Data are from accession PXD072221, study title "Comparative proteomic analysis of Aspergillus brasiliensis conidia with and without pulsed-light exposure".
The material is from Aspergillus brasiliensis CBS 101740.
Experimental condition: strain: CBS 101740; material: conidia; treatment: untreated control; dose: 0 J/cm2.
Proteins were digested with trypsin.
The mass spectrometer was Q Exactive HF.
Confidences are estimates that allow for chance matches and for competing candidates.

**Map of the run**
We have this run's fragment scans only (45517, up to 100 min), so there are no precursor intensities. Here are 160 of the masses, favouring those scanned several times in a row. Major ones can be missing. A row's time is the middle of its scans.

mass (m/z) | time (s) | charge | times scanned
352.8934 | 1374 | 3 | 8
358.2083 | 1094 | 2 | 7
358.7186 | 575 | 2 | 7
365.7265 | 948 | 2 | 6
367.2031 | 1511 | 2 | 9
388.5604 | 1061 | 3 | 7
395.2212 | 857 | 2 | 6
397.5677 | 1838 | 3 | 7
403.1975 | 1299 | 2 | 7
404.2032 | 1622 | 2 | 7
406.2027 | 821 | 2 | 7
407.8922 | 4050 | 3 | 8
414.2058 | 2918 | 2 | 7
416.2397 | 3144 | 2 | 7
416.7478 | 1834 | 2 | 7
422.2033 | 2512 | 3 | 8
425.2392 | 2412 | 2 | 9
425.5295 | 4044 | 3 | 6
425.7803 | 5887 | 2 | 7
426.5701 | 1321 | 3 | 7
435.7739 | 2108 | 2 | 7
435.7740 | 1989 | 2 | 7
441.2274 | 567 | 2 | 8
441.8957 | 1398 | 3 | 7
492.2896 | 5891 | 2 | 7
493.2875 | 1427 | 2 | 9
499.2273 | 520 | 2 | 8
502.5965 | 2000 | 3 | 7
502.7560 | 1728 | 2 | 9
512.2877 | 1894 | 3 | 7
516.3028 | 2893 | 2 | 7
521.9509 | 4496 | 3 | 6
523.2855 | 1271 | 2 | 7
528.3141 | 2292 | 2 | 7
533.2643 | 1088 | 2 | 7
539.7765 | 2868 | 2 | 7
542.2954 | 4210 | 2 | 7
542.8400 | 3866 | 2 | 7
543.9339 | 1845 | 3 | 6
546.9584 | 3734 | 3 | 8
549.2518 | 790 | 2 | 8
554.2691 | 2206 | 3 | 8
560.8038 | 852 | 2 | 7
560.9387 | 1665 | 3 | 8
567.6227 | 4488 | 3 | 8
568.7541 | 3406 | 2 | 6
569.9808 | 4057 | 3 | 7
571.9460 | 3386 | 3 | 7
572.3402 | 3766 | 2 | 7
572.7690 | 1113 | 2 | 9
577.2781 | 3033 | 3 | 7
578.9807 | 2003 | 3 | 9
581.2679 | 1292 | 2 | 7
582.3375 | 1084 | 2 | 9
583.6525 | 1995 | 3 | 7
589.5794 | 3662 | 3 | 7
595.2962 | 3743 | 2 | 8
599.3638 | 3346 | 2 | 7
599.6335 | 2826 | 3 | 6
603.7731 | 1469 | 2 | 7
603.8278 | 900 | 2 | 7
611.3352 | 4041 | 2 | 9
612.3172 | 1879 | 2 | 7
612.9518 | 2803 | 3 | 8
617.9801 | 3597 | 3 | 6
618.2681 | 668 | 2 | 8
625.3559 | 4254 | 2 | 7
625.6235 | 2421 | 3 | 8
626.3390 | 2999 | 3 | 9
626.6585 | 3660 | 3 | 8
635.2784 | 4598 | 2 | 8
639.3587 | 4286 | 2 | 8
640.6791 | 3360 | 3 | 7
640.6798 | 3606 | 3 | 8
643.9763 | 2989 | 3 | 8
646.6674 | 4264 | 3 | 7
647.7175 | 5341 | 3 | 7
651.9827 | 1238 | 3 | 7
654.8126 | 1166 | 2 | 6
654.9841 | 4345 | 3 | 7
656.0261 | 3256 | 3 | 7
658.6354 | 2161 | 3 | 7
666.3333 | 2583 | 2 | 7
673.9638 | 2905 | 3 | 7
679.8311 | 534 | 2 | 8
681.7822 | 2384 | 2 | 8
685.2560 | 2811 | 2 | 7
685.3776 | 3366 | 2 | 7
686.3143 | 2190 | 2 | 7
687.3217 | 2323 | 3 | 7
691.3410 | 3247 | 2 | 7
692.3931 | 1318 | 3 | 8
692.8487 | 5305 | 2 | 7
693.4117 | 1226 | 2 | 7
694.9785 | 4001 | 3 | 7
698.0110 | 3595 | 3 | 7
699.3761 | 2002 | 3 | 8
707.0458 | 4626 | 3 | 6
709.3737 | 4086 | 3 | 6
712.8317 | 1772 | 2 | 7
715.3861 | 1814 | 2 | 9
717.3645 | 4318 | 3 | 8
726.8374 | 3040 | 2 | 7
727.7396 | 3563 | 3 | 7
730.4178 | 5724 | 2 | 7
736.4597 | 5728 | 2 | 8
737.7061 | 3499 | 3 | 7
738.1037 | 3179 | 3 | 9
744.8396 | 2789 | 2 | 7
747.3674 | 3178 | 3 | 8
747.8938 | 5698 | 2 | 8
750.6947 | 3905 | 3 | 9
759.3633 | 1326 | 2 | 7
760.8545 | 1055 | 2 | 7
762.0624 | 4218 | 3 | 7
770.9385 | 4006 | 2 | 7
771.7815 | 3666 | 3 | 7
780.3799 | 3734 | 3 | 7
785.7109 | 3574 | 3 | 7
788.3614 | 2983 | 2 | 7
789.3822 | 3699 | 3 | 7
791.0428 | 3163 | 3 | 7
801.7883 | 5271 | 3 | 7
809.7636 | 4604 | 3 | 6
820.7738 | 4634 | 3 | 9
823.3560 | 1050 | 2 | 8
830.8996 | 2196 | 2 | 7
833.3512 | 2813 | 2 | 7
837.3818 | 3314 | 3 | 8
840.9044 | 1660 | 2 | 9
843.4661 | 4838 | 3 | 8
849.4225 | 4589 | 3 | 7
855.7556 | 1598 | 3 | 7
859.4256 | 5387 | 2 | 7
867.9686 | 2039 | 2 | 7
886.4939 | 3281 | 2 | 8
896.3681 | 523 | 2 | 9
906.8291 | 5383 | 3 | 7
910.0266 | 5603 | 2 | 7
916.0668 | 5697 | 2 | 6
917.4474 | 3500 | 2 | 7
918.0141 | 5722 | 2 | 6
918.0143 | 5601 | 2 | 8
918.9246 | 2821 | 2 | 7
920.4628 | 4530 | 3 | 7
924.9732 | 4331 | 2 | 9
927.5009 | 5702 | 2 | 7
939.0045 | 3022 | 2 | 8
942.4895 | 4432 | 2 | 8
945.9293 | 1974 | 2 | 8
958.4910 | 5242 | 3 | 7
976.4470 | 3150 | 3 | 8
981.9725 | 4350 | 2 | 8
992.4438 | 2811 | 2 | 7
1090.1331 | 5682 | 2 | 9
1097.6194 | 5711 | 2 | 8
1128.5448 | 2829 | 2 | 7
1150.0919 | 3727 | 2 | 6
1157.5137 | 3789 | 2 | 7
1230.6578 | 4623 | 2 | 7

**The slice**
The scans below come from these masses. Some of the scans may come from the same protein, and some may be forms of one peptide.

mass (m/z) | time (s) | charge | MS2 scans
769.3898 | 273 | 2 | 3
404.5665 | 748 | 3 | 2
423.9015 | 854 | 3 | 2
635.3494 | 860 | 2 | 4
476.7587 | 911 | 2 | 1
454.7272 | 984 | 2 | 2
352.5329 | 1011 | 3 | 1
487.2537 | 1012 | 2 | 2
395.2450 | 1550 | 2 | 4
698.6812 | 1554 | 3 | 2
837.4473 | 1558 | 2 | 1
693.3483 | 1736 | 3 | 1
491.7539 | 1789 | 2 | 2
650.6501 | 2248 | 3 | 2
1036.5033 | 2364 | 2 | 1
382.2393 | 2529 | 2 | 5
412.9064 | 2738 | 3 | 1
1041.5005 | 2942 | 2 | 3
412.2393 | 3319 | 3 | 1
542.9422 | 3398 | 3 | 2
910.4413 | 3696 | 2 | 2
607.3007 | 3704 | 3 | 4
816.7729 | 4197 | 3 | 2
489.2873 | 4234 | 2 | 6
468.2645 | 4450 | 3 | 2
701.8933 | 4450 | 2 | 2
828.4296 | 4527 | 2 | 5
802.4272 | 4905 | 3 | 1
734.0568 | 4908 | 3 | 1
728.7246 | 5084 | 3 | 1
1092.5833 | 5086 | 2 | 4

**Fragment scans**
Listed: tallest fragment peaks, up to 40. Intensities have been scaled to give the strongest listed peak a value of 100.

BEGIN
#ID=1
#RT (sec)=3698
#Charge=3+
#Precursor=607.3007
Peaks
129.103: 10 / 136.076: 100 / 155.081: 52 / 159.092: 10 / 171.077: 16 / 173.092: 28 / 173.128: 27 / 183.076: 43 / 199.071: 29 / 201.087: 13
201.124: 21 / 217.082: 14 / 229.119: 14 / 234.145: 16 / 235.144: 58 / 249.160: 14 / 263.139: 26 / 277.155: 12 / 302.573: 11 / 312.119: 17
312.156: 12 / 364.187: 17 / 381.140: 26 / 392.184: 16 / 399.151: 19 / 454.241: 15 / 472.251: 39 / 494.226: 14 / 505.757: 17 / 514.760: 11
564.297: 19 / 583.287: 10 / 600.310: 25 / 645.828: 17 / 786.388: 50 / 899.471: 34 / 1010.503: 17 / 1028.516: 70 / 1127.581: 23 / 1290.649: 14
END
Fragment assignments:
| m/z | ion |
|---|---|
| 129.103 | y1-18 |
| 136.076 | imm. Y |
| 159.092 | y3-18^2+ |
| 173.092 | a2 |
| 173.128 | int SL-28 |
| 183.076 | b2-18 |
| 199.071 | int ES-18 |
| 201.087 | b2 |
| 201.124 | int SL |
| 217.082 | int ES |
| 229.119 | int VE |
| 234.145 | y2 |
| 235.144 | int YV-28 |
| 249.160 | int LY-28 |
| 263.139 | int YV |
| 277.155 | int LY |
| 312.119 | b3-18 |
| 364.187 | int SLY |
| 392.184 | int YVE |
| 399.151 | b4-18 |
| 454.241 | y4-18 |
| 472.251 | y4 |
| 505.757 | y8-18^2+ |
| 514.760 | y8^2+ |
| 564.297 | y9^2+ |
| 583.287 | y5-17 |
| 600.310 | y5 |
| 645.828 | y10^2+ |
| 786.388 | y6 |
| 899.471 | y7 |
| 1010.503 | y8-18 |
| 1028.516 | y8 |
| 1127.581 | y9 |
| 1290.649 | y10 |
Best match: EAESLYVELWQHTSK, 0.99
From: Nephrocystin 3-like N-terminal domain-containing protein (ASPBRDRAFT_211648, A0A1L9U3L0)

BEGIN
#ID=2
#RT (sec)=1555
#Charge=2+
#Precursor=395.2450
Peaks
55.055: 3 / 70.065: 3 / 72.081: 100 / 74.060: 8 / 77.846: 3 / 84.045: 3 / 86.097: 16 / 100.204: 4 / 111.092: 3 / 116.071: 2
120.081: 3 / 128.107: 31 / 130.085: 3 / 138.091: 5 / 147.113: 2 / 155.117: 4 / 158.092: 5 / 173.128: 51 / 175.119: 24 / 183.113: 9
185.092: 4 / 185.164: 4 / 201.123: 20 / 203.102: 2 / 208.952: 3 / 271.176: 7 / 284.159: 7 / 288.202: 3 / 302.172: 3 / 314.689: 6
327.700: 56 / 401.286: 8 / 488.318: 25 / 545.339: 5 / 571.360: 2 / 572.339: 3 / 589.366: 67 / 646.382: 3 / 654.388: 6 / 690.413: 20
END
Fragment assignments:
| m/z | ion |
|---|---|
| 72.081 | imm. V |
| 74.060 | imm. T |
| 86.097 | imm. L/I |
| 158.092 | y1-17 |
| 173.128 | a2 |
| 175.119 | y1 |
| 183.113 | b2-18 |
| 185.092 | int TT-18 |
| 201.123 | b2 |
| 203.102 | int TT |
| 271.176 | y2-17 |
| 284.159 | b3-18 |
| 288.202 | y2 |
| 302.172 | b3 |
| 401.286 | y3 |
| 488.318 | y4 |
| 571.360 | y5-18 |
| 572.339 | y5-17 |
| 589.366 | y5 |
| 690.413 | y6 |
Best match: VTTSLLR, 0.99
From: Nephrocystin 3-like N-terminal domain-containing protein (ASPBRDRAFT_211648, A0A1L9U3L0)

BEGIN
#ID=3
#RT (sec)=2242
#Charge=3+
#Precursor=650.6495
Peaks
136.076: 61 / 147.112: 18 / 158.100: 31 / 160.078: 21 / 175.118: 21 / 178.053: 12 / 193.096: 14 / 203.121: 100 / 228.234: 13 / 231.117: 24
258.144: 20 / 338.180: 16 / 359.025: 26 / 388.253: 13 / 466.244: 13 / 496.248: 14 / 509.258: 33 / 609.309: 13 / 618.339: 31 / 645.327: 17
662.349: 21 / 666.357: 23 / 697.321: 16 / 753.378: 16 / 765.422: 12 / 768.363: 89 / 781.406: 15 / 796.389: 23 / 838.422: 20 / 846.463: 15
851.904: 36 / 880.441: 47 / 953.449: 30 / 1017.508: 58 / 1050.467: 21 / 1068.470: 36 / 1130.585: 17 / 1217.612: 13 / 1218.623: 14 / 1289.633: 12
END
Fragment assignments:
| m/z | ion |
|---|---|
| 136.076 | imm. Y |
| 175.118 | y1 |
| 203.121 | a2 |
| 231.117 | b2 |
| 338.180 | y2 |
| 466.244 | y3 |
| 509.258 | y8^2+ |
| 609.309 | y10^2+ |
| 666.357 | y5 |
| 765.422 | y6 |
| 796.389 | y14^2+ |
| 851.904 | y15-17^2+ |
| 880.441 | y7 |
| 1017.508 | y8 |
| 1130.585 | y9 |
| 1217.612 | y10 |
| 1218.623 | y10 iso1 |
Best match: MVQSDTASIHDVTVQYR, 0.99
From: Nephrocystin 3-like N-terminal domain-containing protein (ASPBRDRAFT_211648, A0A1L9U3L0)

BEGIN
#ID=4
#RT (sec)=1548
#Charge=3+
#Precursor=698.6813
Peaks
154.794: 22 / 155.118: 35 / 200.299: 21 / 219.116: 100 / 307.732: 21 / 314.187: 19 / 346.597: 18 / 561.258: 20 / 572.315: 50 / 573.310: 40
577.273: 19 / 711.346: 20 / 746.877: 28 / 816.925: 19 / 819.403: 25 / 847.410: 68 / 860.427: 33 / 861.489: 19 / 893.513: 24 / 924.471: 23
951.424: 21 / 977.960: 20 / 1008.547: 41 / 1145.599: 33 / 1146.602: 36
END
Fragment assignments:
| m/z | ion |
|---|---|
| 219.116 | a2 |
| 573.310 | y9^2+ |
| 816.925 | y14^2+ |
| 860.427 | y15^2+ |
| 893.513 | y7 |
| 924.471 | y16^2+ |
| 1008.547 | y8 |
| 1145.599 | y9 |
| 1146.602 | y9 iso1 |
Best match: M(ox)VQSDTASIHDVTVQYRK, 0.90
From: Nephrocystin 3-like N-terminal domain-containing protein (ASPBRDRAFT_211648, A0A1L9U3L0)

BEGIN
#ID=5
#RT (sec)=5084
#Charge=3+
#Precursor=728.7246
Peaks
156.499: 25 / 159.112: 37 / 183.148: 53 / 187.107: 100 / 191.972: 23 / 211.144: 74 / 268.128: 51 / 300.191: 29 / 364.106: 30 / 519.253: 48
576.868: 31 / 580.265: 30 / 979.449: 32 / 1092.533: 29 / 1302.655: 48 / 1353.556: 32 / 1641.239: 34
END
Fragment assignments:
| m/z | ion |
|---|---|
| 159.112 | a2 |
| 183.148 | int IP-28 |
| 187.107 | b2 |
| 211.144 | int IP |
| 300.191 | b3 |
| 519.253 | y4 |
| 979.449 | y8 |
| 1092.533 | y9 |
Best match: SVIPTSPTVPLLEMTVWEGK, 0.90
From: Nephrocystin 3-like N-terminal domain-containing protein (ASPBRDRAFT_211648, A0A1L9U3L0)

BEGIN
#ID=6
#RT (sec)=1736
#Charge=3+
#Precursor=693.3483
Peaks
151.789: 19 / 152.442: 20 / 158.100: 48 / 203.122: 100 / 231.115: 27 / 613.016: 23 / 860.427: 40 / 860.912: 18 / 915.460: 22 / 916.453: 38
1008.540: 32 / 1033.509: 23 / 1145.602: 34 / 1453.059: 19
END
Compared with scan 4, this peptide measures about 16.00 Da lighter. Shared peaks include scan 4's y8, y9 and y15^2+.
Fragment assignments:
| m/z | ion |
|---|---|
| 203.122 | a2 |
| 231.115 | b2 |
| 860.427 | y15^2+ |
| 915.460 | y16-18^2+ |
| 1008.540 | y8 |
| 1145.602 | y9 |
Best match: MVQSDTASIHDVTVQYRK, 0.60; else something else, 0.40
From: Nephrocystin 3-like N-terminal domain-containing protein (ASPBRDRAFT_211648, A0A1L9U3L0), if the peptide is right

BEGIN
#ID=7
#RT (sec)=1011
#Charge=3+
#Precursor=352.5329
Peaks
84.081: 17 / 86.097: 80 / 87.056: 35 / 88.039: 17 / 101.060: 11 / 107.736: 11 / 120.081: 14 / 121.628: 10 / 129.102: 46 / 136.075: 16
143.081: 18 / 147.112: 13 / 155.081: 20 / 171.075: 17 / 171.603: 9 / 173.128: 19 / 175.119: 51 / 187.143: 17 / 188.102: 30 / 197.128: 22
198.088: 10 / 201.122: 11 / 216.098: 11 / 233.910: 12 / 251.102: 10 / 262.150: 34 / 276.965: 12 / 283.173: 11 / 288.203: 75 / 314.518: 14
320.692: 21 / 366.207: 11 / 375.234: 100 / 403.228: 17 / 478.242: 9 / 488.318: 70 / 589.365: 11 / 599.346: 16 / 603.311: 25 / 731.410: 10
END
Fragment assignments:
| m/z | ion |
|---|---|
| 84.081 | imm. K-17 |
| 86.097 | imm. L/I |
| 87.056 | a1 |
| 88.039 | imm. D |
| 175.119 | y1 |
| 288.203 | y2 |
| 314.518 | y8^3+ |
| 366.207 | y6^2+ |
| 403.228 | y3 |
| 603.311 | y5 |
| 731.410 | y6 |
Best match: NPLKEADIR, 0.99
From: Nephrocystin 3-like N-terminal domain-containing protein (ASPBRDRAFT_211648, A0A1L9U3L0)

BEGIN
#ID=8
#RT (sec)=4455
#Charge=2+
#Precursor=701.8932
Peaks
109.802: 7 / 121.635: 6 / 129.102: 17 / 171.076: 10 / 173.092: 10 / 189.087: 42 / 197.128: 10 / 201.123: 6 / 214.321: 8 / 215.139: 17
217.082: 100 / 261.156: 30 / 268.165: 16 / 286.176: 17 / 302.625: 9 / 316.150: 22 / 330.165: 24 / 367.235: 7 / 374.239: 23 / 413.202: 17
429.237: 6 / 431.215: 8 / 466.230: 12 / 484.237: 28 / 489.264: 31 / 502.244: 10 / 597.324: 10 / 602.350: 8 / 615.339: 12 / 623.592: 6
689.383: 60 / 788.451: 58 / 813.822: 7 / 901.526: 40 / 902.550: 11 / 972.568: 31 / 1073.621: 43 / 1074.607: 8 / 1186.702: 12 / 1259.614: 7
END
Fragment assignments:
| m/z | ion |
|---|---|
| 129.102 | y1-18 |
| 173.092 | int TA |
| 189.087 | a2 |
| 197.128 | int LT-18 |
| 201.123 | int SI |
| 215.139 | int LT |
| 217.082 | b2 |
| 261.156 | y2 |
| 268.165 | int LTA-18 |
| 286.176 | int LTA |
| 316.150 | int SID |
| 330.165 | b3 |
| 374.239 | y3 |
| 413.202 | b4-18 |
| 429.237 | int SIDL |
| 431.215 | b4 |
| 484.237 | b5-18 |
| 489.264 | y4 |
| 502.244 | b5 |
| 597.324 | b6-18 |
| 602.350 | y5 |
| 615.339 | b6 |
| 689.383 | y6 |
| 788.451 | y7 |
| 901.526 | y8 |
| 972.568 | y9 |
| 1073.621 | y10 |
| 1186.702 | y11 |
Best match: SELTALVSIDLNK, 0.99
From: Nephrocystin 3-like N-terminal domain-containing protein (ASPBRDRAFT_211648, A0A1L9U3L0)

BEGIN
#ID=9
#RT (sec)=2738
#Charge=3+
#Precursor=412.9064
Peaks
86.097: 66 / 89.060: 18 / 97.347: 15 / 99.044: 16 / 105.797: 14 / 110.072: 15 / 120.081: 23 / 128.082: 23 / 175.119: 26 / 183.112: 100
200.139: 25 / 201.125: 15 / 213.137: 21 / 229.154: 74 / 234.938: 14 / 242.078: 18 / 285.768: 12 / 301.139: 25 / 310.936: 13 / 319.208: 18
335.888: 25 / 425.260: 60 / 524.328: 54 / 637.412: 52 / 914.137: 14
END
Fragment assignments:
| m/z | ion |
|---|---|
| 86.097 | imm. L/I |
| 110.072 | imm. H |
| 175.119 | y1 |
| 183.112 | int SL-18 |
| 200.139 | a2 |
| 201.125 | int SL |
| 213.137 | y3^2+ |
| 319.208 | y5^2+ |
| 425.260 | y3 |
| 524.328 | y4 |
| 637.412 | y5 |
Best match: QVDGSLLVHIR, 0.90
From: Nephrocystin 3-like N-terminal domain-containing protein (ASPBRDRAFT_211648, A0A1L9U3L0)

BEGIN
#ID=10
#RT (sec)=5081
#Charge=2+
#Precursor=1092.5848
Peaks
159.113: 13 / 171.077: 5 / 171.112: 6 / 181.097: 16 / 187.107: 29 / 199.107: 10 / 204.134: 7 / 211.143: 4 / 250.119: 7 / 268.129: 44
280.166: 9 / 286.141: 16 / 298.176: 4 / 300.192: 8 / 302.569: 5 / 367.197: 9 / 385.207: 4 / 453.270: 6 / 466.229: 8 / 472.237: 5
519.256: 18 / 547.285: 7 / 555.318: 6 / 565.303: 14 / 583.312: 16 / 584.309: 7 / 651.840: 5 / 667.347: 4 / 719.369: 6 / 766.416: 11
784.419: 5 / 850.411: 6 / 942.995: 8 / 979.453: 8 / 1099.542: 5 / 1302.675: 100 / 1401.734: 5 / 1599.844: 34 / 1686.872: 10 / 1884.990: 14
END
The same neutral mass as scan 5, at another charge and at about the same time. Recurring here: that scan's b2, b3, y4 and y8.
Fragment assignments:
| m/z | ion |
|---|---|
| 159.113 | a2 |
| 171.112 | int PT-28 |
| 181.097 | int PT-18 |
| 187.107 | b2 |
| 199.107 | int PT |
| 204.134 | y2 |
| 211.143 | int IP |
| 268.129 | int PTS-18 |
| 280.166 | int PTV-18 |
| 286.141 | int PTS |
| 298.176 | int PTV |
| 300.192 | b3 |
| 385.207 | int SPTV |
| 453.270 | int PLLE |
| 519.256 | y4 |
| 584.309 | int PLLEM |
| 651.840 | y11^2+ |
| 719.369 | y6 |
| 850.411 | y7 |
| 942.995 | y17^2+ |
| 979.453 | y8 |
| 1302.675 | y11 |
| 1401.734 | y12 |
| 1599.844 | y14 |
| 1686.872 | y15 |
| 1884.990 | y17 |
Best match: SVIPTSPTVPLLEMTVWEGK, 0.99
From: Nephrocystin 3-like N-terminal domain-containing protein (ASPBRDRAFT_211648, A0A1L9U3L0)

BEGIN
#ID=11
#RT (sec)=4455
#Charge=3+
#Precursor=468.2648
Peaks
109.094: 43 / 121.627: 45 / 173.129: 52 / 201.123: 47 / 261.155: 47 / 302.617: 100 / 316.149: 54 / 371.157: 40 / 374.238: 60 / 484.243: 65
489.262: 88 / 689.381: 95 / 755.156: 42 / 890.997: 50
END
Same neutral mass as scan 8, in a different charge state and at about the same time. Shared peaks include that scan's y2, y3, y4 and y6.
Fragment assignments:
| m/z | ion |
|---|---|
| 173.129 | int SI-28 |
| 201.123 | int SI |
| 261.155 | y2 |
| 316.149 | int SID |
| 374.238 | y3 |
| 484.243 | b5-18 |
| 489.262 | y4 |
| 689.381 | y6 |
Best match: SELTALVSIDLNK, 0.90
From: Nephrocystin 3-like N-terminal domain-containing protein (ASPBRDRAFT_211648, A0A1L9U3L0)

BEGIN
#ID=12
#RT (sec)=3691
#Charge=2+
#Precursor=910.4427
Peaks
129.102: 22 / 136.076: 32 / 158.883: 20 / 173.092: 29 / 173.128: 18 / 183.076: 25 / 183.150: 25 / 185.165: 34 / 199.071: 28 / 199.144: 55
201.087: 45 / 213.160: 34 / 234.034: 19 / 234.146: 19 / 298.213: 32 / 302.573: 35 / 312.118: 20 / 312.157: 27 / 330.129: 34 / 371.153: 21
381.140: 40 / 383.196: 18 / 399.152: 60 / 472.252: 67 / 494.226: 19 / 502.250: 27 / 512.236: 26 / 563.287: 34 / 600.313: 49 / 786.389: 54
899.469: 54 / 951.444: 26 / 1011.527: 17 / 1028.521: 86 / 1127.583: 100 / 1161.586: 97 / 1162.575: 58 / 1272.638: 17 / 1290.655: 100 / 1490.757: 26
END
The same neutral mass as scan 1, in a different charge state and at about the same time. Recurring here: scan 1's y2, y4, y5, y6, y7, y8, y9 and y10.
Fragment assignments:
| m/z | ion |
|---|---|
| 129.102 | y1-18 |
| 136.076 | imm. Y |
| 173.092 | a2 |
| 183.076 | b2-18 |
| 201.087 | b2 |
| 234.146 | y2 |
| 312.118 | b3-18 |
| 330.129 | b3 |
| 399.152 | b4-18 |
| 472.252 | y4 |
| 512.236 | b5-18 |
| 600.313 | y5 |
| 786.389 | y6 |
| 899.469 | y7 |
| 1028.521 | y8 |
| 1127.583 | y9 |
| 1272.638 | y10-18 |
| 1290.655 | y10 |
| 1490.757 | y12 |
Best match: EAESLYVELWQHTSK, 0.99
From: Nephrocystin 3-like N-terminal domain-containing protein (ASPBRDRAFT_211648, A0A1L9U3L0)

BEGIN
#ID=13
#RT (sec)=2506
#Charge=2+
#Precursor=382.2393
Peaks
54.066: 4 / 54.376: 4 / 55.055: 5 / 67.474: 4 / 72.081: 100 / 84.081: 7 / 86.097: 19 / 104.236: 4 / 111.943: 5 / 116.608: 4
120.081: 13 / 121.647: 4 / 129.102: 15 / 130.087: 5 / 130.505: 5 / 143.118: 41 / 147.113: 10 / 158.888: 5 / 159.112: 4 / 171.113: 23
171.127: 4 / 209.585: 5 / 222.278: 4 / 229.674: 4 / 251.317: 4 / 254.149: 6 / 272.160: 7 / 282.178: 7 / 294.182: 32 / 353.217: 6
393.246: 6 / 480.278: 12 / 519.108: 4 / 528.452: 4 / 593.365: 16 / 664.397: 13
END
Fragment assignments:
| m/z | ion |
|---|---|
| 72.081 | imm. V |
| 84.081 | imm. K-17 |
| 86.097 | imm. L/I |
| 120.081 | imm. F |
| 129.102 | y1-18 |
| 130.087 | y1-17 |
| 143.118 | a2 |
| 147.113 | y1 |
| 171.113 | b2 |
| 254.149 | int ALS-18 |
| 272.160 | int ALS |
| 294.182 | y2 |
| 353.217 | b4-18 |
| 393.246 | y3 |
| 480.278 | y4 |
| 593.365 | y5 |
| 664.397 | y6 |
Best match: VALSVFK, 0.99
From: Nephrocystin 3-like N-terminal domain-containing protein (ASPBRDRAFT_211648, A0A1L9U3L0)

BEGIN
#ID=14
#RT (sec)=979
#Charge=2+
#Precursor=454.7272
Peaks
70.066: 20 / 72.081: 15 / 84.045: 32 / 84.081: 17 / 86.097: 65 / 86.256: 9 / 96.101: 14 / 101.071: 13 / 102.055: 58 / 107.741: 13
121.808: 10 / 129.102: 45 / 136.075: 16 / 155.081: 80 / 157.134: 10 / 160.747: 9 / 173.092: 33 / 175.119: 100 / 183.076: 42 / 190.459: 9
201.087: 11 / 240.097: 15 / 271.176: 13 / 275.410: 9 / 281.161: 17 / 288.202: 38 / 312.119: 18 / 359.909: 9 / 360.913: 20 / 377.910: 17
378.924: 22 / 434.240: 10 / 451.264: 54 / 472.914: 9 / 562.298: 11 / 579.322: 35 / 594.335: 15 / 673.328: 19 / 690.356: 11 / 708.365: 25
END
Fragment assignments:
| m/z | ion |
|---|---|
| 84.045 | imm. E-18 |
| 86.097 | imm. L/I |
| 101.071 | imm. Q |
| 102.055 | a1 |
| 136.075 | imm. Y |
| 173.092 | a2 |
| 175.119 | y1 |
| 183.076 | b2-18 |
| 201.087 | b2 |
| 271.176 | y2-17 |
| 288.202 | y2 |
| 312.119 | b3-18 |
| 434.240 | y3-17 |
| 451.264 | y3 |
| 562.298 | y4-17 |
| 579.322 | y4 |
| 690.356 | y5-18 |
| 708.365 | y5 |
Best match: EAEQYIR, 0.99
From: Nephrocystin 3-like N-terminal domain-containing protein (ASPBRDRAFT_211648, A0A1L9U3L0)

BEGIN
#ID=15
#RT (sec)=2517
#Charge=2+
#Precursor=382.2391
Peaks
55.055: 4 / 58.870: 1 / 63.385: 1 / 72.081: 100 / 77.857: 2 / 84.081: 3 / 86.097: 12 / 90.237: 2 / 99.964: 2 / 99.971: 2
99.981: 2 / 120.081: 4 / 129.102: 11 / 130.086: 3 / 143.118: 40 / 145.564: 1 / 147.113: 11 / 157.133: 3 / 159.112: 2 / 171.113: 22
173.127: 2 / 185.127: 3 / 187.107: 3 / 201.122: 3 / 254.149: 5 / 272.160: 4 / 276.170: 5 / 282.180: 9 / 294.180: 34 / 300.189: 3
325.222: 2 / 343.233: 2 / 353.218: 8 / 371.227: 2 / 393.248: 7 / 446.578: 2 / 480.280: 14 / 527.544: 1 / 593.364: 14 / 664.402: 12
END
Same precursor as scan 13 and at about the same time. The peaks in common include that scan's b2, y1, y2, y3, y4, y5 and y6.
Fragment assignments:
| m/z | ion |
|---|---|
| 72.081 | imm. V |
| 84.081 | imm. K-17 |
| 86.097 | imm. L/I |
| 120.081 | imm. F |
| 129.102 | y1-18 |
| 130.086 | y1-17 |
| 143.118 | a2 |
| 147.113 | y1 |
| 157.133 | int AL-28 |
| 159.112 | int SV-28 |
| 171.113 | b2 |
| 173.127 | int LS-28 |
| 185.127 | int AL |
| 187.107 | int SV |
| 201.122 | int LS |
| 254.149 | int ALS-18 |
| 272.160 | int ALS |
| 276.170 | y2-18 |
| 282.180 | int LSV-18 |
| 294.180 | y2 |
| 300.189 | int LSV |
| 343.233 | a4 |
| 353.218 | b4-18 |
| 371.227 | b4 |
| 393.248 | y3 |
| 480.280 | y4 |
| 593.364 | y5 |
| 664.402 | y6 |
Best match: VALSVFK, 0.99
From: Nephrocystin 3-like N-terminal domain-containing protein (ASPBRDRAFT_211648, A0A1L9U3L0)

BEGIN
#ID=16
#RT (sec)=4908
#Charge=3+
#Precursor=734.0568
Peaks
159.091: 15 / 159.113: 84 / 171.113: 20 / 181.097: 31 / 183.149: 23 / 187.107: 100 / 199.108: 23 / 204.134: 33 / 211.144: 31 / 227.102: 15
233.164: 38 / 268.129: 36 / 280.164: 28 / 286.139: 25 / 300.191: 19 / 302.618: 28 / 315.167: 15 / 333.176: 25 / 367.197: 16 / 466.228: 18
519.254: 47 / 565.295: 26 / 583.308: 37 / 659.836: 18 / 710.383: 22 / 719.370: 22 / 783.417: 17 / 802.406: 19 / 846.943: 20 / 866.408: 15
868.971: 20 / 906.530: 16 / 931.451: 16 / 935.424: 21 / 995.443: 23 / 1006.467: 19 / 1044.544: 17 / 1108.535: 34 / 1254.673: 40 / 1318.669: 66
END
Compared with scan 10, this peptide measures about 15.99 Da heavier. Shared peaks include that scan's b2, b3, y2, y4 and y6. Moved by the same mass, divided by the ion's charge: scan 10's y7 to 866.408, y8 to 995.443, y11 to 1318.669, y11^2+ to 659.836.
Fragment assignments:
| m/z | ion |
|---|---|
| 159.091 | imm. W |
| 159.113 | a2 |
| 171.113 | int PT-28 |
| 181.097 | int PT-18 |
| 183.149 | int IP-28 |
| 187.107 | b2 |
| 199.108 | int PT |
| 204.134 | y2 |
| 211.144 | int IP |
| 268.129 | int PTS-18 |
| 286.139 | int PTS |
| 300.191 | b3 |
| 315.167 | y3-18 |
| 333.176 | y3 |
| 519.254 | y4 |
| 583.308 | int PTSPTV |
| 659.836 | y11^2+ |
| 719.370 | y6 |
| 783.417 | b8 |
| 802.406 | y7-64 |
| 866.408 | y7 |
| 931.451 | y8-64 |
| 995.443 | y8 |
| 1108.535 | y9 |
| 1254.673 | y11-64 |
| 1318.669 | y11 |
Best match: SVIPTSPTVPLLEM(ox)TVWEGK, 0.99
From: Nephrocystin 3-like N-terminal domain-containing protein (ASPBRDRAFT_211648, A0A1L9U3L0)

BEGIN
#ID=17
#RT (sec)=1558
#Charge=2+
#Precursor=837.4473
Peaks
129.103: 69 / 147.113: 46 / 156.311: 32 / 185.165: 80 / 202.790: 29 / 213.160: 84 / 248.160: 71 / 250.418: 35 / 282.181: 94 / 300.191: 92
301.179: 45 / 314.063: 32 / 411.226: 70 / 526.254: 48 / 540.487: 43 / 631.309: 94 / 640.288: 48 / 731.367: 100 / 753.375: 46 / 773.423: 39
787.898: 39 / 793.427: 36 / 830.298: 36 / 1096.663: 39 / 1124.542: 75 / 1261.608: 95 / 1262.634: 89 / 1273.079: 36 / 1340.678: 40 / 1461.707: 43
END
Fragment assignments:
| m/z | ion |
|---|---|
| 129.103 | y1-18 |
| 147.113 | y1 |
| 185.165 | a2 |
| 213.160 | b2 |
| 248.160 | y2 |
| 282.181 | b3-18 |
| 300.191 | b3 |
| 411.226 | y3 |
| 526.254 | y4 |
| 631.309 | y10^2+ |
| 640.288 | y5 |
| 731.367 | y12^2+ |
| 753.375 | y6 |
| 787.898 | y13^2+ |
| 793.427 | b7 |
| 1124.542 | y9 |
| 1261.608 | y10 |
| 1461.707 | y12 |
Best match: VISIHQDKLNDYTK, 0.99
From: Nephrocystin 3-like N-terminal domain-containing protein (ASPBRDRAFT_211648, A0A1L9U3L0)

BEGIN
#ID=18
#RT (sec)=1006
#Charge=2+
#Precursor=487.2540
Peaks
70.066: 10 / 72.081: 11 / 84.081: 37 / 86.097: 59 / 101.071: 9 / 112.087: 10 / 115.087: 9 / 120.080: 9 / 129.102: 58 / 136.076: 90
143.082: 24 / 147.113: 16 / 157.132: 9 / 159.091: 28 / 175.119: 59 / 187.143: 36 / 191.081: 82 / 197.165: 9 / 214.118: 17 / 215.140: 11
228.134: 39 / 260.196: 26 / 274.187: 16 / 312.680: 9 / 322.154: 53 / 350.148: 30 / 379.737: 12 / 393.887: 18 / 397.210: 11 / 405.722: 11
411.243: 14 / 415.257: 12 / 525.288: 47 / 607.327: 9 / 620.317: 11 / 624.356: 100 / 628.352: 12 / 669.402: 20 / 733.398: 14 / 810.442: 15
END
Fragment assignments:
| m/z | ion |
|---|---|
| 72.081 | imm. V |
| 112.087 | imm. R-17 |
| 136.076 | imm. Y |
| 159.091 | imm. W |
| 175.119 | y1 |
| 214.118 | int VN |
| 274.187 | y2 |
| 312.680 | y5^2+ |
| 322.154 | a2 |
| 350.148 | b2 |
| 397.210 | y6-17^2+ |
| 405.722 | y6^2+ |
| 411.243 | y3 |
| 525.288 | y4 |
| 607.327 | y5-17 |
| 624.356 | y5 |
| 810.442 | y6 |
Best match: YWVNHVR, 0.99
From: Nephrocystin 3-like N-terminal domain-containing protein (ASPBRDRAFT_211648, A0A1L9U3L0)

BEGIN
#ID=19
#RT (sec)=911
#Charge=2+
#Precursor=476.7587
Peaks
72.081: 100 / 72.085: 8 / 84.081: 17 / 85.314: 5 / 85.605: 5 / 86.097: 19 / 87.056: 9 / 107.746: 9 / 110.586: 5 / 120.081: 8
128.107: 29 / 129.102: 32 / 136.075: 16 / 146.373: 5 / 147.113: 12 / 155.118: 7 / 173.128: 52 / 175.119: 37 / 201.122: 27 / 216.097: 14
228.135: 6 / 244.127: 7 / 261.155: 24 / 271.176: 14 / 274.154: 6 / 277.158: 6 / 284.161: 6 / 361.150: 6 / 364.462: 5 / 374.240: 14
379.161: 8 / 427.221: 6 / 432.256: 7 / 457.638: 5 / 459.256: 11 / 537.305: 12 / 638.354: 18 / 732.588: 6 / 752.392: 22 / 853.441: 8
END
Fragment assignments:
| m/z | ion |
|---|---|
| 72.081 | imm. V |
| 84.081 | imm. K-17 |
| 86.097 | imm. L/I |
| 87.056 | imm. N |
| 129.102 | y1-18 |
| 136.075 | imm. Y |
| 147.113 | y1 |
| 173.128 | a2 |
| 201.122 | b2 |
| 216.097 | int TN |
| 228.135 | int LN |
| 244.127 | y2-17 |
| 261.155 | y2 |
| 361.150 | int NTY-18 |
| 374.240 | y3 |
| 379.161 | int NTY |
| 427.221 | y7^2+ |
| 537.305 | y4 |
| 638.354 | y5 |
| 752.392 | y6 |
| 853.441 | y7 |
Best match: VTNTYLNK, 0.99
From: Nephrocystin 3-like N-terminal domain-containing protein (ASPBRDRAFT_211648, A0A1L9U3L0)

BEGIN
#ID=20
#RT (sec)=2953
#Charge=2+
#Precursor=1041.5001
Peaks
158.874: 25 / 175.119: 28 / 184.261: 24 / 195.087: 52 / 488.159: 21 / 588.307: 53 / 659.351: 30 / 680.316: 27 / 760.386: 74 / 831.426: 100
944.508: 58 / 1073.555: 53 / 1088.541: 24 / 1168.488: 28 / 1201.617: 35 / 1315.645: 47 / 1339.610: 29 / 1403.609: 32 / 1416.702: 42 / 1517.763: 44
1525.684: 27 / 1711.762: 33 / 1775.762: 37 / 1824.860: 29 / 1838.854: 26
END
Fragment assignments:
| m/z | ion |
|---|---|
| 175.119 | y1 |
| 588.307 | y5 |
| 659.351 | y6 |
| 760.386 | y7 |
| 831.426 | y8 |
| 944.508 | y9 |
| 1073.555 | y10 |
| 1201.617 | y11 |
| 1315.645 | y12 |
| 1416.702 | y13 |
| 1517.763 | y14 |
Best match: LAYGC(cam)TTNQEIATAGNELR, 0.99
From: Nephrocystin 3-like N-terminal domain-containing protein (ASPBRDRAFT_211648, A0A1L9U3L0)

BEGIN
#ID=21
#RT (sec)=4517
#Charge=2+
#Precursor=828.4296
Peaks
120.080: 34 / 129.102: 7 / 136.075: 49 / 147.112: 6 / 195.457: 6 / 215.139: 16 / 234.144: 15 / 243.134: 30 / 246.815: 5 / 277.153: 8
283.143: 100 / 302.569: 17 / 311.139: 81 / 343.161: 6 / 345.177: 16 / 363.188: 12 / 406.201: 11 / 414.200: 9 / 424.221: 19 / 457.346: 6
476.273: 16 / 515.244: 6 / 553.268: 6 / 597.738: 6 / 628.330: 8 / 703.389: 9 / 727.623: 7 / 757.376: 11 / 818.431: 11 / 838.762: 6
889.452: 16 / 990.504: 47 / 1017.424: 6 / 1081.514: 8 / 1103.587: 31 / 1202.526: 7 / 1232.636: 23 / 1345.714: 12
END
Fragment assignments:
| m/z | ion |
|---|---|
| 120.080 | imm. F |
| 129.102 | y1-18 |
| 136.075 | imm. Y |
| 147.112 | y1 |
| 215.139 | int IT |
| 234.144 | y2 |
| 243.134 | int LE |
| 277.153 | int YL |
| 283.143 | a2 |
| 311.139 | b2 |
| 343.161 | int DQV |
| 345.177 | y3-18 |
| 363.188 | y3 |
| 414.200 | int ADQV |
| 424.221 | b3 |
| 476.273 | y4 |
| 553.268 | b4 |
| 703.389 | y6 |
| 818.431 | y7 |
| 889.452 | y8 |
| 990.504 | y9 |
| 1081.514 | b9 |
| 1103.587 | y10 |
| 1232.636 | y11 |
| 1345.714 | y12 |
Best match: FYLEITADQVIESK, 0.99
From: Nephrocystin 3-like N-terminal domain-containing protein (ASPBRDRAFT_211648, A0A1L9U3L0)

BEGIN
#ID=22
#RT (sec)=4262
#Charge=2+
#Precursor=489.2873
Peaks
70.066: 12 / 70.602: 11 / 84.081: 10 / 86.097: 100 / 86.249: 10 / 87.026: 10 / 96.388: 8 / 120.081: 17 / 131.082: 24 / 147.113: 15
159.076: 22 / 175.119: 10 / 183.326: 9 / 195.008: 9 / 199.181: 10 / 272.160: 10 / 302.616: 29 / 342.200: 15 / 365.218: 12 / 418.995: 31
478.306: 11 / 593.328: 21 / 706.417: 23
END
Fragment assignments:
| m/z | ion |
|---|---|
| 84.081 | imm. K-17 |
| 86.097 | imm. L/I |
| 120.081 | imm. F |
| 131.082 | a2 |
| 147.113 | y1 |
| 159.076 | b2 |
| 272.160 | b3 |
| 342.200 | int ILD |
| 365.218 | y3 |
| 478.306 | y4 |
| 593.328 | y5 |
| 706.417 | y6 |
Best match: SAILDIFAK, 0.99
From: Nephrocystin 3-like N-terminal domain-containing protein (ASPBRDRAFT_211648, A0A1L9U3L0)

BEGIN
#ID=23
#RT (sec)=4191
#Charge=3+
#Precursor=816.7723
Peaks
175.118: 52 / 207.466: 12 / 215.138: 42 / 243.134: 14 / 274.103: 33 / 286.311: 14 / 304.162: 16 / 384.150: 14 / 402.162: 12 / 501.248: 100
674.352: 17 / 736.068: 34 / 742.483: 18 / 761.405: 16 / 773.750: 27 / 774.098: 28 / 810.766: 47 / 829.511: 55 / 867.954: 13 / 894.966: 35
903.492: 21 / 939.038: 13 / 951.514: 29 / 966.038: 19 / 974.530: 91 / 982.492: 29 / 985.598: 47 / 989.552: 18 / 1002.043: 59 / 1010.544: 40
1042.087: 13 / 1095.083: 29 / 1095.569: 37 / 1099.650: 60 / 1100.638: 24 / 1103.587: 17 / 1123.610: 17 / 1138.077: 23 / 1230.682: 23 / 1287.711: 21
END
Fragment assignments:
| m/z | ion |
|---|---|
| 175.118 | y1 |
| 215.138 | a2 |
| 243.134 | b2 |
| 501.248 | y3 |
| 773.750 | y19^3+ |
| 810.766 | p-18^3+ |
| 867.954 | y14^2+ |
| 894.966 | y15-17^2+ |
| 903.492 | y15^2+ |
| 951.514 | y16-17^2+ |
| 966.038 | b17-17^2+ |
| 974.530 | b17^2+ |
| 982.492 | y8 |
| 1002.043 | y17-17^2+ |
| 1010.544 | y17^2+ |
| 1095.083 | y18-17^2+ |
| 1103.587 | y18^2+ |
Best match: ELWTLAELTRPRPVAVDYYR, 0.90
From: Nephrocystin 3-like N-terminal domain-containing protein (ASPBRDRAFT_211648, A0A1L9U3L0)

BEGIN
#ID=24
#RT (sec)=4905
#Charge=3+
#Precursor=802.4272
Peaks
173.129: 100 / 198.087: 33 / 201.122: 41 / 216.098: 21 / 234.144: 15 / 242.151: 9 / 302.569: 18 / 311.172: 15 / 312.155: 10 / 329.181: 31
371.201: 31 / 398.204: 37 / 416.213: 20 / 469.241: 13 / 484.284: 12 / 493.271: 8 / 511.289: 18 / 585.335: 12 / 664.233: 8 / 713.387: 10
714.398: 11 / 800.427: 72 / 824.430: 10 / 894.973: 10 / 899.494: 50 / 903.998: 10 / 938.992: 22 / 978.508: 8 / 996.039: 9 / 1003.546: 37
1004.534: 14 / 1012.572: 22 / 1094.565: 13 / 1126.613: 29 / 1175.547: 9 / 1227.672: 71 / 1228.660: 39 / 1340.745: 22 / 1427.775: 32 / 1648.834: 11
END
Fragment assignments:
| m/z | ion |
|---|---|
| 173.129 | a2 |
| 198.087 | int QS-18 |
| 201.122 | b2 |
| 216.098 | int QS |
| 234.144 | y2 |
| 242.151 | int IQ |
| 311.172 | b3-18 |
| 312.155 | b3-17 |
| 329.181 | b3 |
| 371.201 | y3 |
| 398.204 | b4-18 |
| 416.213 | b4 |
| 484.284 | y4 |
| 511.289 | b5-18 |
| 585.335 | y5 |
| 713.387 | y6 |
| 714.398 | y13^2+ |
| 800.427 | y7 |
| 824.430 | y15^2+ |
| 894.973 | y17-17^2+ |
| 899.494 | y8 |
| 938.992 | y18^2+ |
| 978.508 | b10 |
| 1012.572 | y9 |
| 1094.565 | y21-17^2+ |
| 1126.613 | y10 |
| 1227.672 | y11 |
| 1340.745 | y12 |
| 1427.775 | y13 |
Best match: SIQSIASAGYSITNLVSQTLHSK, 0.99
From: Nephrocystin 3-like N-terminal domain-containing protein (ASPBRDRAFT_211648, A0A1L9U3L0)

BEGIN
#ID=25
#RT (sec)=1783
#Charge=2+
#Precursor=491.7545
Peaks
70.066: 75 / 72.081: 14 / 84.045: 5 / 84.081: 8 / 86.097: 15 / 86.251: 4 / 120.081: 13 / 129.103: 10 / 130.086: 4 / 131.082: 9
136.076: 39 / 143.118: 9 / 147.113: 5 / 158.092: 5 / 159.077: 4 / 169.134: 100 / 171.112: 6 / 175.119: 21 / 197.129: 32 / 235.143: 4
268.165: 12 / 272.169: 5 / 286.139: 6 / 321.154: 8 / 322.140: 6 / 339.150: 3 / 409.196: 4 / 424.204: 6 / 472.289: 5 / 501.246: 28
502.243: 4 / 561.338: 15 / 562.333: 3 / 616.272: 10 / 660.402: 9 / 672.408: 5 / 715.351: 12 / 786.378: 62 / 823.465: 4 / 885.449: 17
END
Fragment assignments:
| m/z | ion |
|---|---|
| 70.066 | imm. P |
| 72.081 | imm. V |
| 136.076 | imm. Y |
| 143.118 | int VA-28 |
| 158.092 | y1-17 |
| 169.134 | a2 |
| 171.112 | int VA |
| 175.119 | y1 |
| 197.129 | b2 |
| 268.165 | b3 |
| 286.139 | int AVD |
| 321.154 | y2-17 |
| 501.246 | y3 |
| 616.272 | y4 |
| 786.378 | y6 |
| 885.449 | y7 |
Best match: PVAVDYYR, 0.99
From: Nephrocystin 3-like N-terminal domain-containing protein (ASPBRDRAFT_211648, A0A1L9U3L0)

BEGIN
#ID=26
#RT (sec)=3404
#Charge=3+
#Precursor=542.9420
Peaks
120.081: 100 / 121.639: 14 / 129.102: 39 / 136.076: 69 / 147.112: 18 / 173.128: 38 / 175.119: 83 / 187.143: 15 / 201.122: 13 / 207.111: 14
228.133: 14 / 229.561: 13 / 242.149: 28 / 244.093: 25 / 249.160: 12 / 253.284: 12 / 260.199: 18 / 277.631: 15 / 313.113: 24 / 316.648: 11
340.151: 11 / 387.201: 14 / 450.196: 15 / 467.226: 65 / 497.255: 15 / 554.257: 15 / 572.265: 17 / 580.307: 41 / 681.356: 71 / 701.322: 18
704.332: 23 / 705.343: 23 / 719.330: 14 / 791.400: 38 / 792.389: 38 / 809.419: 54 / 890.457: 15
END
Fragment assignments:
| m/z | ion |
|---|---|
| 120.081 | imm. F |
| 136.076 | imm. Y |
| 175.119 | y1 |
| 228.133 | int VQ |
| 242.149 | b2 |
| 244.093 | int QD |
| 340.151 | b3-17 |
| 450.196 | y3-17 |
| 467.226 | y3 |
| 554.257 | b5-18 |
| 572.265 | b5 |
| 580.307 | y4 |
| 681.356 | y5 |
| 701.322 | b6-18 |
| 719.330 | b6 |
| 791.400 | y6-18 |
| 792.389 | y6-17 |
| 809.419 | y6 |
| 890.457 | y7-18 |
Best match: LQDQSFVQTIYER, 0.99
From: Nephrocystin 3-like N-terminal domain-containing protein (ASPBRDRAFT_211648, A0A1L9U3L0)

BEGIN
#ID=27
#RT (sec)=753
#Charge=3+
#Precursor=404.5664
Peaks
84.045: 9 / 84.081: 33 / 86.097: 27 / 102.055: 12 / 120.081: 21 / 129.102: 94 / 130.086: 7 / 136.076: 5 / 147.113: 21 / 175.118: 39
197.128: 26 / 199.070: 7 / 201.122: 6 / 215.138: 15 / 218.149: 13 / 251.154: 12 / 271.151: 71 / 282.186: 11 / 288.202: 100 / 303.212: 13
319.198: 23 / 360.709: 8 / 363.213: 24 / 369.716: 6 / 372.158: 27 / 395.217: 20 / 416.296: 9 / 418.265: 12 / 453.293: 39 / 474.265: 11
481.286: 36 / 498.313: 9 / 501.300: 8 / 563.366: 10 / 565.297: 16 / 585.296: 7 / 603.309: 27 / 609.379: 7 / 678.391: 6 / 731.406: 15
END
Relative to scan 7, the neutral mass is about 156.10 Da heavier. Recurring here: scan 7's y1, y2, y5 and y6.
Fragment assignments:
| m/z | ion |
|---|---|
| 84.045 | imm. E-18 |
| 84.081 | imm. K-17 |
| 86.097 | imm. L/I |
| 102.055 | imm. E |
| 175.118 | y1 |
| 271.151 | b2 |
| 288.202 | y2 |
| 360.709 | b6-18^2+ |
| 369.716 | b6^2+ |
| 453.293 | a4 |
| 474.265 | y4 |
| 481.286 | b4 |
| 585.296 | y5-18 |
| 603.309 | y5 |
| 609.379 | b5 |
| 731.406 | y6 |
Best match: RNPLKEADIR, 0.99
From: Nephrocystin 3-like N-terminal domain-containing protein (ASPBRDRAFT_211648, A0A1L9U3L0)

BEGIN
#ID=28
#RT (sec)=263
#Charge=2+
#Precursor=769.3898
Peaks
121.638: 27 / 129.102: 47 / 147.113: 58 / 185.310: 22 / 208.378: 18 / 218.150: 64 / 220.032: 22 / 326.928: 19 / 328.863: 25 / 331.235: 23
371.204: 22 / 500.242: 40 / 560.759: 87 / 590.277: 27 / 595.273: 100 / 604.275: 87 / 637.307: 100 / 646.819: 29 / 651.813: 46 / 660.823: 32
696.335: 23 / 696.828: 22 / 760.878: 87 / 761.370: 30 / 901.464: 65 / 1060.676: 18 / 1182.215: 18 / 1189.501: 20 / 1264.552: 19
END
Fragment assignments:
| m/z | ion |
|---|---|
| 129.102 | y1-18 |
| 147.113 | y1 |
| 218.150 | y2 |
| 331.235 | y3 |
| 371.204 | b3 |
| 500.242 | b4 |
| 560.759 | b10^2+ |
| 595.273 | b11-18^2+ |
| 604.275 | b11^2+ |
| 637.307 | b5 |
| 651.813 | b12-18^2+ |
| 660.823 | b12^2+ |
| 696.335 | b13^2+ |
| 760.878 | p-17^2+ |
| 901.464 | y9 |
Best match: VRDEHPSNANSLAK, 0.99
From: Nephrocystin 3-like N-terminal domain-containing protein (ASPBRDRAFT_211648, A0A1L9U3L0)

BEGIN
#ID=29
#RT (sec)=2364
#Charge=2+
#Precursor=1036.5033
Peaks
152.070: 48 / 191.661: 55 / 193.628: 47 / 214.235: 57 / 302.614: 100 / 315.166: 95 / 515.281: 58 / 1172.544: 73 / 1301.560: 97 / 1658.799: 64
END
Fragment assignments:
| m/z | ion |
|---|---|
| 315.166 | b3 |
| 515.281 | b5 |
| 1172.544 | y10 |
| 1301.560 | y11 |
| 1658.799 | y14 |
Best match: SVQVTQKEFSSMTESEVR, 0.90
From: Nephrocystin 3-like N-terminal domain-containing protein (ASPBRDRAFT_211648, A0A1L9U3L0)

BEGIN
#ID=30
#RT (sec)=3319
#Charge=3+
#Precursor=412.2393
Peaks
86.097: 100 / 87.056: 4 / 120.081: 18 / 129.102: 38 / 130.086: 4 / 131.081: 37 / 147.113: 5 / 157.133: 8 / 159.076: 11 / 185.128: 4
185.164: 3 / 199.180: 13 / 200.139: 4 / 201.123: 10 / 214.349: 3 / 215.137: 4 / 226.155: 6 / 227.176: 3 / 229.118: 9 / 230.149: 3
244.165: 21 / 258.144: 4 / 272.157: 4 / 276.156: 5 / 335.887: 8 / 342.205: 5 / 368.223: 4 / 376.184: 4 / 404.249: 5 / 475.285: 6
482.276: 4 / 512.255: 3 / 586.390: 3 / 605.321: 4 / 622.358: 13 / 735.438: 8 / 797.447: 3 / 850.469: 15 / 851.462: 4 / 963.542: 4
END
Compared with scan 22, the neutral mass is about 257.14 Da heavier. Recurring here: scan 22's b2, b3 and y1. Shifted by that mass: scan 22's y3 to 622.358 (y5 here), y4 to 735.438 (y6 here), y5 to 850.469 (y7 here), y6 to 963.542 (y8 here).
Fragment assignments:
| m/z | ion |
|---|---|
| 86.097 | imm. L/I |
| 120.081 | imm. F |
| 129.102 | y1-18 |
| 130.086 | y1-17 |
| 131.081 | a2 |
| 147.113 | y1 |
| 157.133 | int AI-28 |
| 159.076 | b2 |
| 185.128 | int AI |
| 199.180 | int IL-28 |
| 200.139 | int AK |
| 201.123 | int LD-28 |
| 227.176 | int IL |
| 229.118 | int LD |
| 244.165 | a3 |
| 258.144 | y2-18 |
| 272.157 | b3 |
| 276.156 | y2 |
| 368.223 | y6^2+ |
| 376.184 | int DIF |
| 404.249 | y3 |
| 475.285 | y4 |
| 482.276 | y8^2+ |
| 605.321 | y5-17 |
| 622.358 | y5 |
| 735.438 | y6 |
| 850.469 | y7 |
| 963.542 | y8 |
Best match: SAILDIFAKEK, 0.99
From: Nephrocystin 3-like N-terminal domain-containing protein (ASPBRDRAFT_211648, A0A1L9U3L0)

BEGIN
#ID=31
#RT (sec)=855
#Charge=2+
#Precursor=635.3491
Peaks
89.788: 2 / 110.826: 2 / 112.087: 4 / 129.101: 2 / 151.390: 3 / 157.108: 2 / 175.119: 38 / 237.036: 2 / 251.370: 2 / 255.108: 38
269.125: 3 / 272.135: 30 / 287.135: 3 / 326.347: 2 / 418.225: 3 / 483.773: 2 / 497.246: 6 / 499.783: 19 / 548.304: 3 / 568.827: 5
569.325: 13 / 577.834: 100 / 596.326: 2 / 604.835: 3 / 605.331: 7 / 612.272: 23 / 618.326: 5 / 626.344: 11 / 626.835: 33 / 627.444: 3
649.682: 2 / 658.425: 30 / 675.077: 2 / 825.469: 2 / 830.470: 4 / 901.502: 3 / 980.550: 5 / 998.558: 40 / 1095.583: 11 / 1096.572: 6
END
Fragment assignments:
| m/z | ion |
|---|---|
| 112.087 | imm. R-17 |
| 157.108 | y1-18 |
| 175.119 | y1 |
| 255.108 | b2-17 |
| 272.135 | b2 |
| 287.135 | y2-17 |
| 418.225 | b8-18^2+ |
| 483.773 | b9^2+ |
| 497.246 | b5 |
| 499.783 | y9^2+ |
| 568.827 | y10-18^2+ |
| 569.325 | y10-17^2+ |
| 577.834 | y10^2+ |
| 612.272 | b6 |
| 626.344 | p-18^2+ |
| 626.835 | p-17^2+ |
| 658.425 | y5 |
| 830.470 | y7 |
| 901.502 | y8 |
| 980.550 | y9-18 |
| 998.558 | y9 |
| 1095.583 | b10 |
Best match: DRPAGDKLLER, 0.99
From: Nephrocystin 3-like N-terminal domain-containing protein (ASPBRDRAFT_211648, A0A1L9U3L0)

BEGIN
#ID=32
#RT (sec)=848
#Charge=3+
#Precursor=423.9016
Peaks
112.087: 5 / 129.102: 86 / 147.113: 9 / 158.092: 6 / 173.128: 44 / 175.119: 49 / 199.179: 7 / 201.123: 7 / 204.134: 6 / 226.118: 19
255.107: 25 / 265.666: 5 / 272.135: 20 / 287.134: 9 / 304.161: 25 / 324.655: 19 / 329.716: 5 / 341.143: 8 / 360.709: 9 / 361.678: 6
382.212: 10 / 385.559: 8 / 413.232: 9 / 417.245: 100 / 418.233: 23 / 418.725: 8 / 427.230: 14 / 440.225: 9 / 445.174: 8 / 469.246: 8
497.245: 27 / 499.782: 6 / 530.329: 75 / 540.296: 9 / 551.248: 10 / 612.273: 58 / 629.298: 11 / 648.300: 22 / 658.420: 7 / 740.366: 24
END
Same neutral mass as scan 31, in a different charge state and at about the same time. The peaks in common include that scan's b2, b5, b6, y1, y5 and y9^2+.
Fragment assignments:
| m/z | ion |
|---|---|
| 112.087 | imm. R-17 |
| 158.092 | y1-17 |
| 175.119 | y1 |
| 226.118 | int PAG |
| 255.107 | b2-17 |
| 265.666 | y4^2+ |
| 272.135 | b2 |
| 287.134 | y2-17 |
| 304.161 | y2 |
| 329.716 | y5^2+ |
| 341.143 | int PAGD |
| 361.678 | b7-18^2+ |
| 385.559 | y10^3+ |
| 417.245 | y3 |
| 427.230 | b8^2+ |
| 440.225 | b4 |
| 497.245 | b5 |
| 499.782 | y9^2+ |
| 530.329 | y4 |
| 612.273 | b6 |
| 658.420 | y5 |
| 740.366 | b7 |
Best match: DRPAGDKLLER, 0.99
From: Nephrocystin 3-like N-terminal domain-containing protein (ASPBRDRAFT_211648, A0A1L9U3L0)

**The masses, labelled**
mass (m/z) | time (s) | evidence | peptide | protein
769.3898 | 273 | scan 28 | VRDEHPSNANSLAK | Nephrocystin 3-like N-terminal domain-containing protein (A0A1L9U3L0)
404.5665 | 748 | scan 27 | RNPLKEADIR | Nephrocystin 3-like N-terminal domain-containing protein (A0A1L9U3L0)
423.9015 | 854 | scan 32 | DRPAGDKLLER | Nephrocystin 3-like N-terminal domain-containing protein (A0A1L9U3L0)
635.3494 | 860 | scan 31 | DRPAGDKLLER | Nephrocystin 3-like N-terminal domain-containing protein (A0A1L9U3L0)
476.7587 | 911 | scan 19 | VTNTYLNK | Nephrocystin 3-like N-terminal domain-containing protein (A0A1L9U3L0)
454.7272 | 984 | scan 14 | EAEQYIR | Nephrocystin 3-like N-terminal domain-containing protein (A0A1L9U3L0)
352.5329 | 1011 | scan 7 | NPLKEADIR | Nephrocystin 3-like N-terminal domain-containing protein (A0A1L9U3L0)
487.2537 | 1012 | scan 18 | YWVNHVR | Nephrocystin 3-like N-terminal domain-containing protein (A0A1L9U3L0)
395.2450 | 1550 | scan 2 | VTTSLLR | Nephrocystin 3-like N-terminal domain-containing protein (A0A1L9U3L0)
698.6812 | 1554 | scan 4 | M(ox)VQSDTASIHDVTVQYRK | Nephrocystin 3-like N-terminal domain-containing protein (A0A1L9U3L0)
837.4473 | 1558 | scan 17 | VISIHQDKLNDYTK | Nephrocystin 3-like N-terminal domain-containing protein (A0A1L9U3L0)
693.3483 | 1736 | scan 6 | MVQSDTASIHDVTVQYRK (uncertain) | Nephrocystin 3-like N-terminal domain-containing protein (A0A1L9U3L0), if the peptide is right
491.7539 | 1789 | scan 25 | PVAVDYYR | Nephrocystin 3-like N-terminal domain-containing protein (A0A1L9U3L0)
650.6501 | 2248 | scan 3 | MVQSDTASIHDVTVQYR | Nephrocystin 3-like N-terminal domain-containing protein (A0A1L9U3L0)
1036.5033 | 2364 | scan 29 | SVQVTQKEFSSMTESEVR | Nephrocystin 3-like N-terminal domain-containing protein (A0A1L9U3L0)
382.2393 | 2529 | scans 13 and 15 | VALSVFK | Nephrocystin 3-like N-terminal domain-containing protein (A0A1L9U3L0)
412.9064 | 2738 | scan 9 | QVDGSLLVHIR | Nephrocystin 3-like N-terminal domain-containing protein (A0A1L9U3L0)
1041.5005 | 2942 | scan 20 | LAYGC(cam)TTNQEIATAGNELR | Nephrocystin 3-like N-terminal domain-containing protein (A0A1L9U3L0)
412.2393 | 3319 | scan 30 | SAILDIFAKEK | Nephrocystin 3-like N-terminal domain-containing protein (A0A1L9U3L0)
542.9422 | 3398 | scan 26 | LQDQSFVQTIYER | Nephrocystin 3-like N-terminal domain-containing protein (A0A1L9U3L0)
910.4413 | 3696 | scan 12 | EAESLYVELWQHTSK | Nephrocystin 3-like N-terminal domain-containing protein (A0A1L9U3L0)
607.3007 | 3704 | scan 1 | EAESLYVELWQHTSK | Nephrocystin 3-like N-terminal domain-containing protein (A0A1L9U3L0)
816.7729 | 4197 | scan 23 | ELWTLAELTRPRPVAVDYYR | Nephrocystin 3-like N-terminal domain-containing protein (A0A1L9U3L0)
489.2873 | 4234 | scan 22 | SAILDIFAK | Nephrocystin 3-like N-terminal domain-containing protein (A0A1L9U3L0)
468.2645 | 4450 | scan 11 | SELTALVSIDLNK | Nephrocystin 3-like N-terminal domain-containing protein (A0A1L9U3L0)
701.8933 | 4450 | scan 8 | SELTALVSIDLNK | Nephrocystin 3-like N-terminal domain-containing protein (A0A1L9U3L0)
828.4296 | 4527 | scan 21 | FYLEITADQVIESK | Nephrocystin 3-like N-terminal domain-containing protein (A0A1L9U3L0)
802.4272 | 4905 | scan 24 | SIQSIASAGYSITNLVSQTLHSK | Nephrocystin 3-like N-terminal domain-containing protein (A0A1L9U3L0)
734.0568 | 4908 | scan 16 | SVIPTSPTVPLLEM(ox)TVWEGK | Nephrocystin 3-like N-terminal domain-containing protein (A0A1L9U3L0)
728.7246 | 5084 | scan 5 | SVIPTSPTVPLLEMTVWEGK | Nephrocystin 3-like N-terminal domain-containing protein (A0A1L9U3L0)
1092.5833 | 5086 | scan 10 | SVIPTSPTVPLLEMTVWEGK | Nephrocystin 3-like N-terminal domain-containing protein (A0A1L9U3L0)

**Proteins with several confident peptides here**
- Scans 1, 2, 3, 4, 5, 7, 8, 9, 10, 11, 12, 13, 14, 15, 16, 17, 18, 19, 20, 21, 22, 23, 24, 25, 26, 27, 28, 29, 30, 31 and 32: 25 peptides of Nephrocystin 3-like N-terminal domain-containing protein (ASPBRDRAFT_211648, A0A1L9U3L0). These scans cover residues 536-572, 594-606, 643-653, 692-699, 709-754, 831-844, 917-927, 974-988, 1062-1068, 1083-1089, 1193-1202, 1212-1229, 1240-1253, 1265-1284, 1341-1353, 1360-1377 and 1445-1462 of its 2059 residues. Scan 6 may belong here too.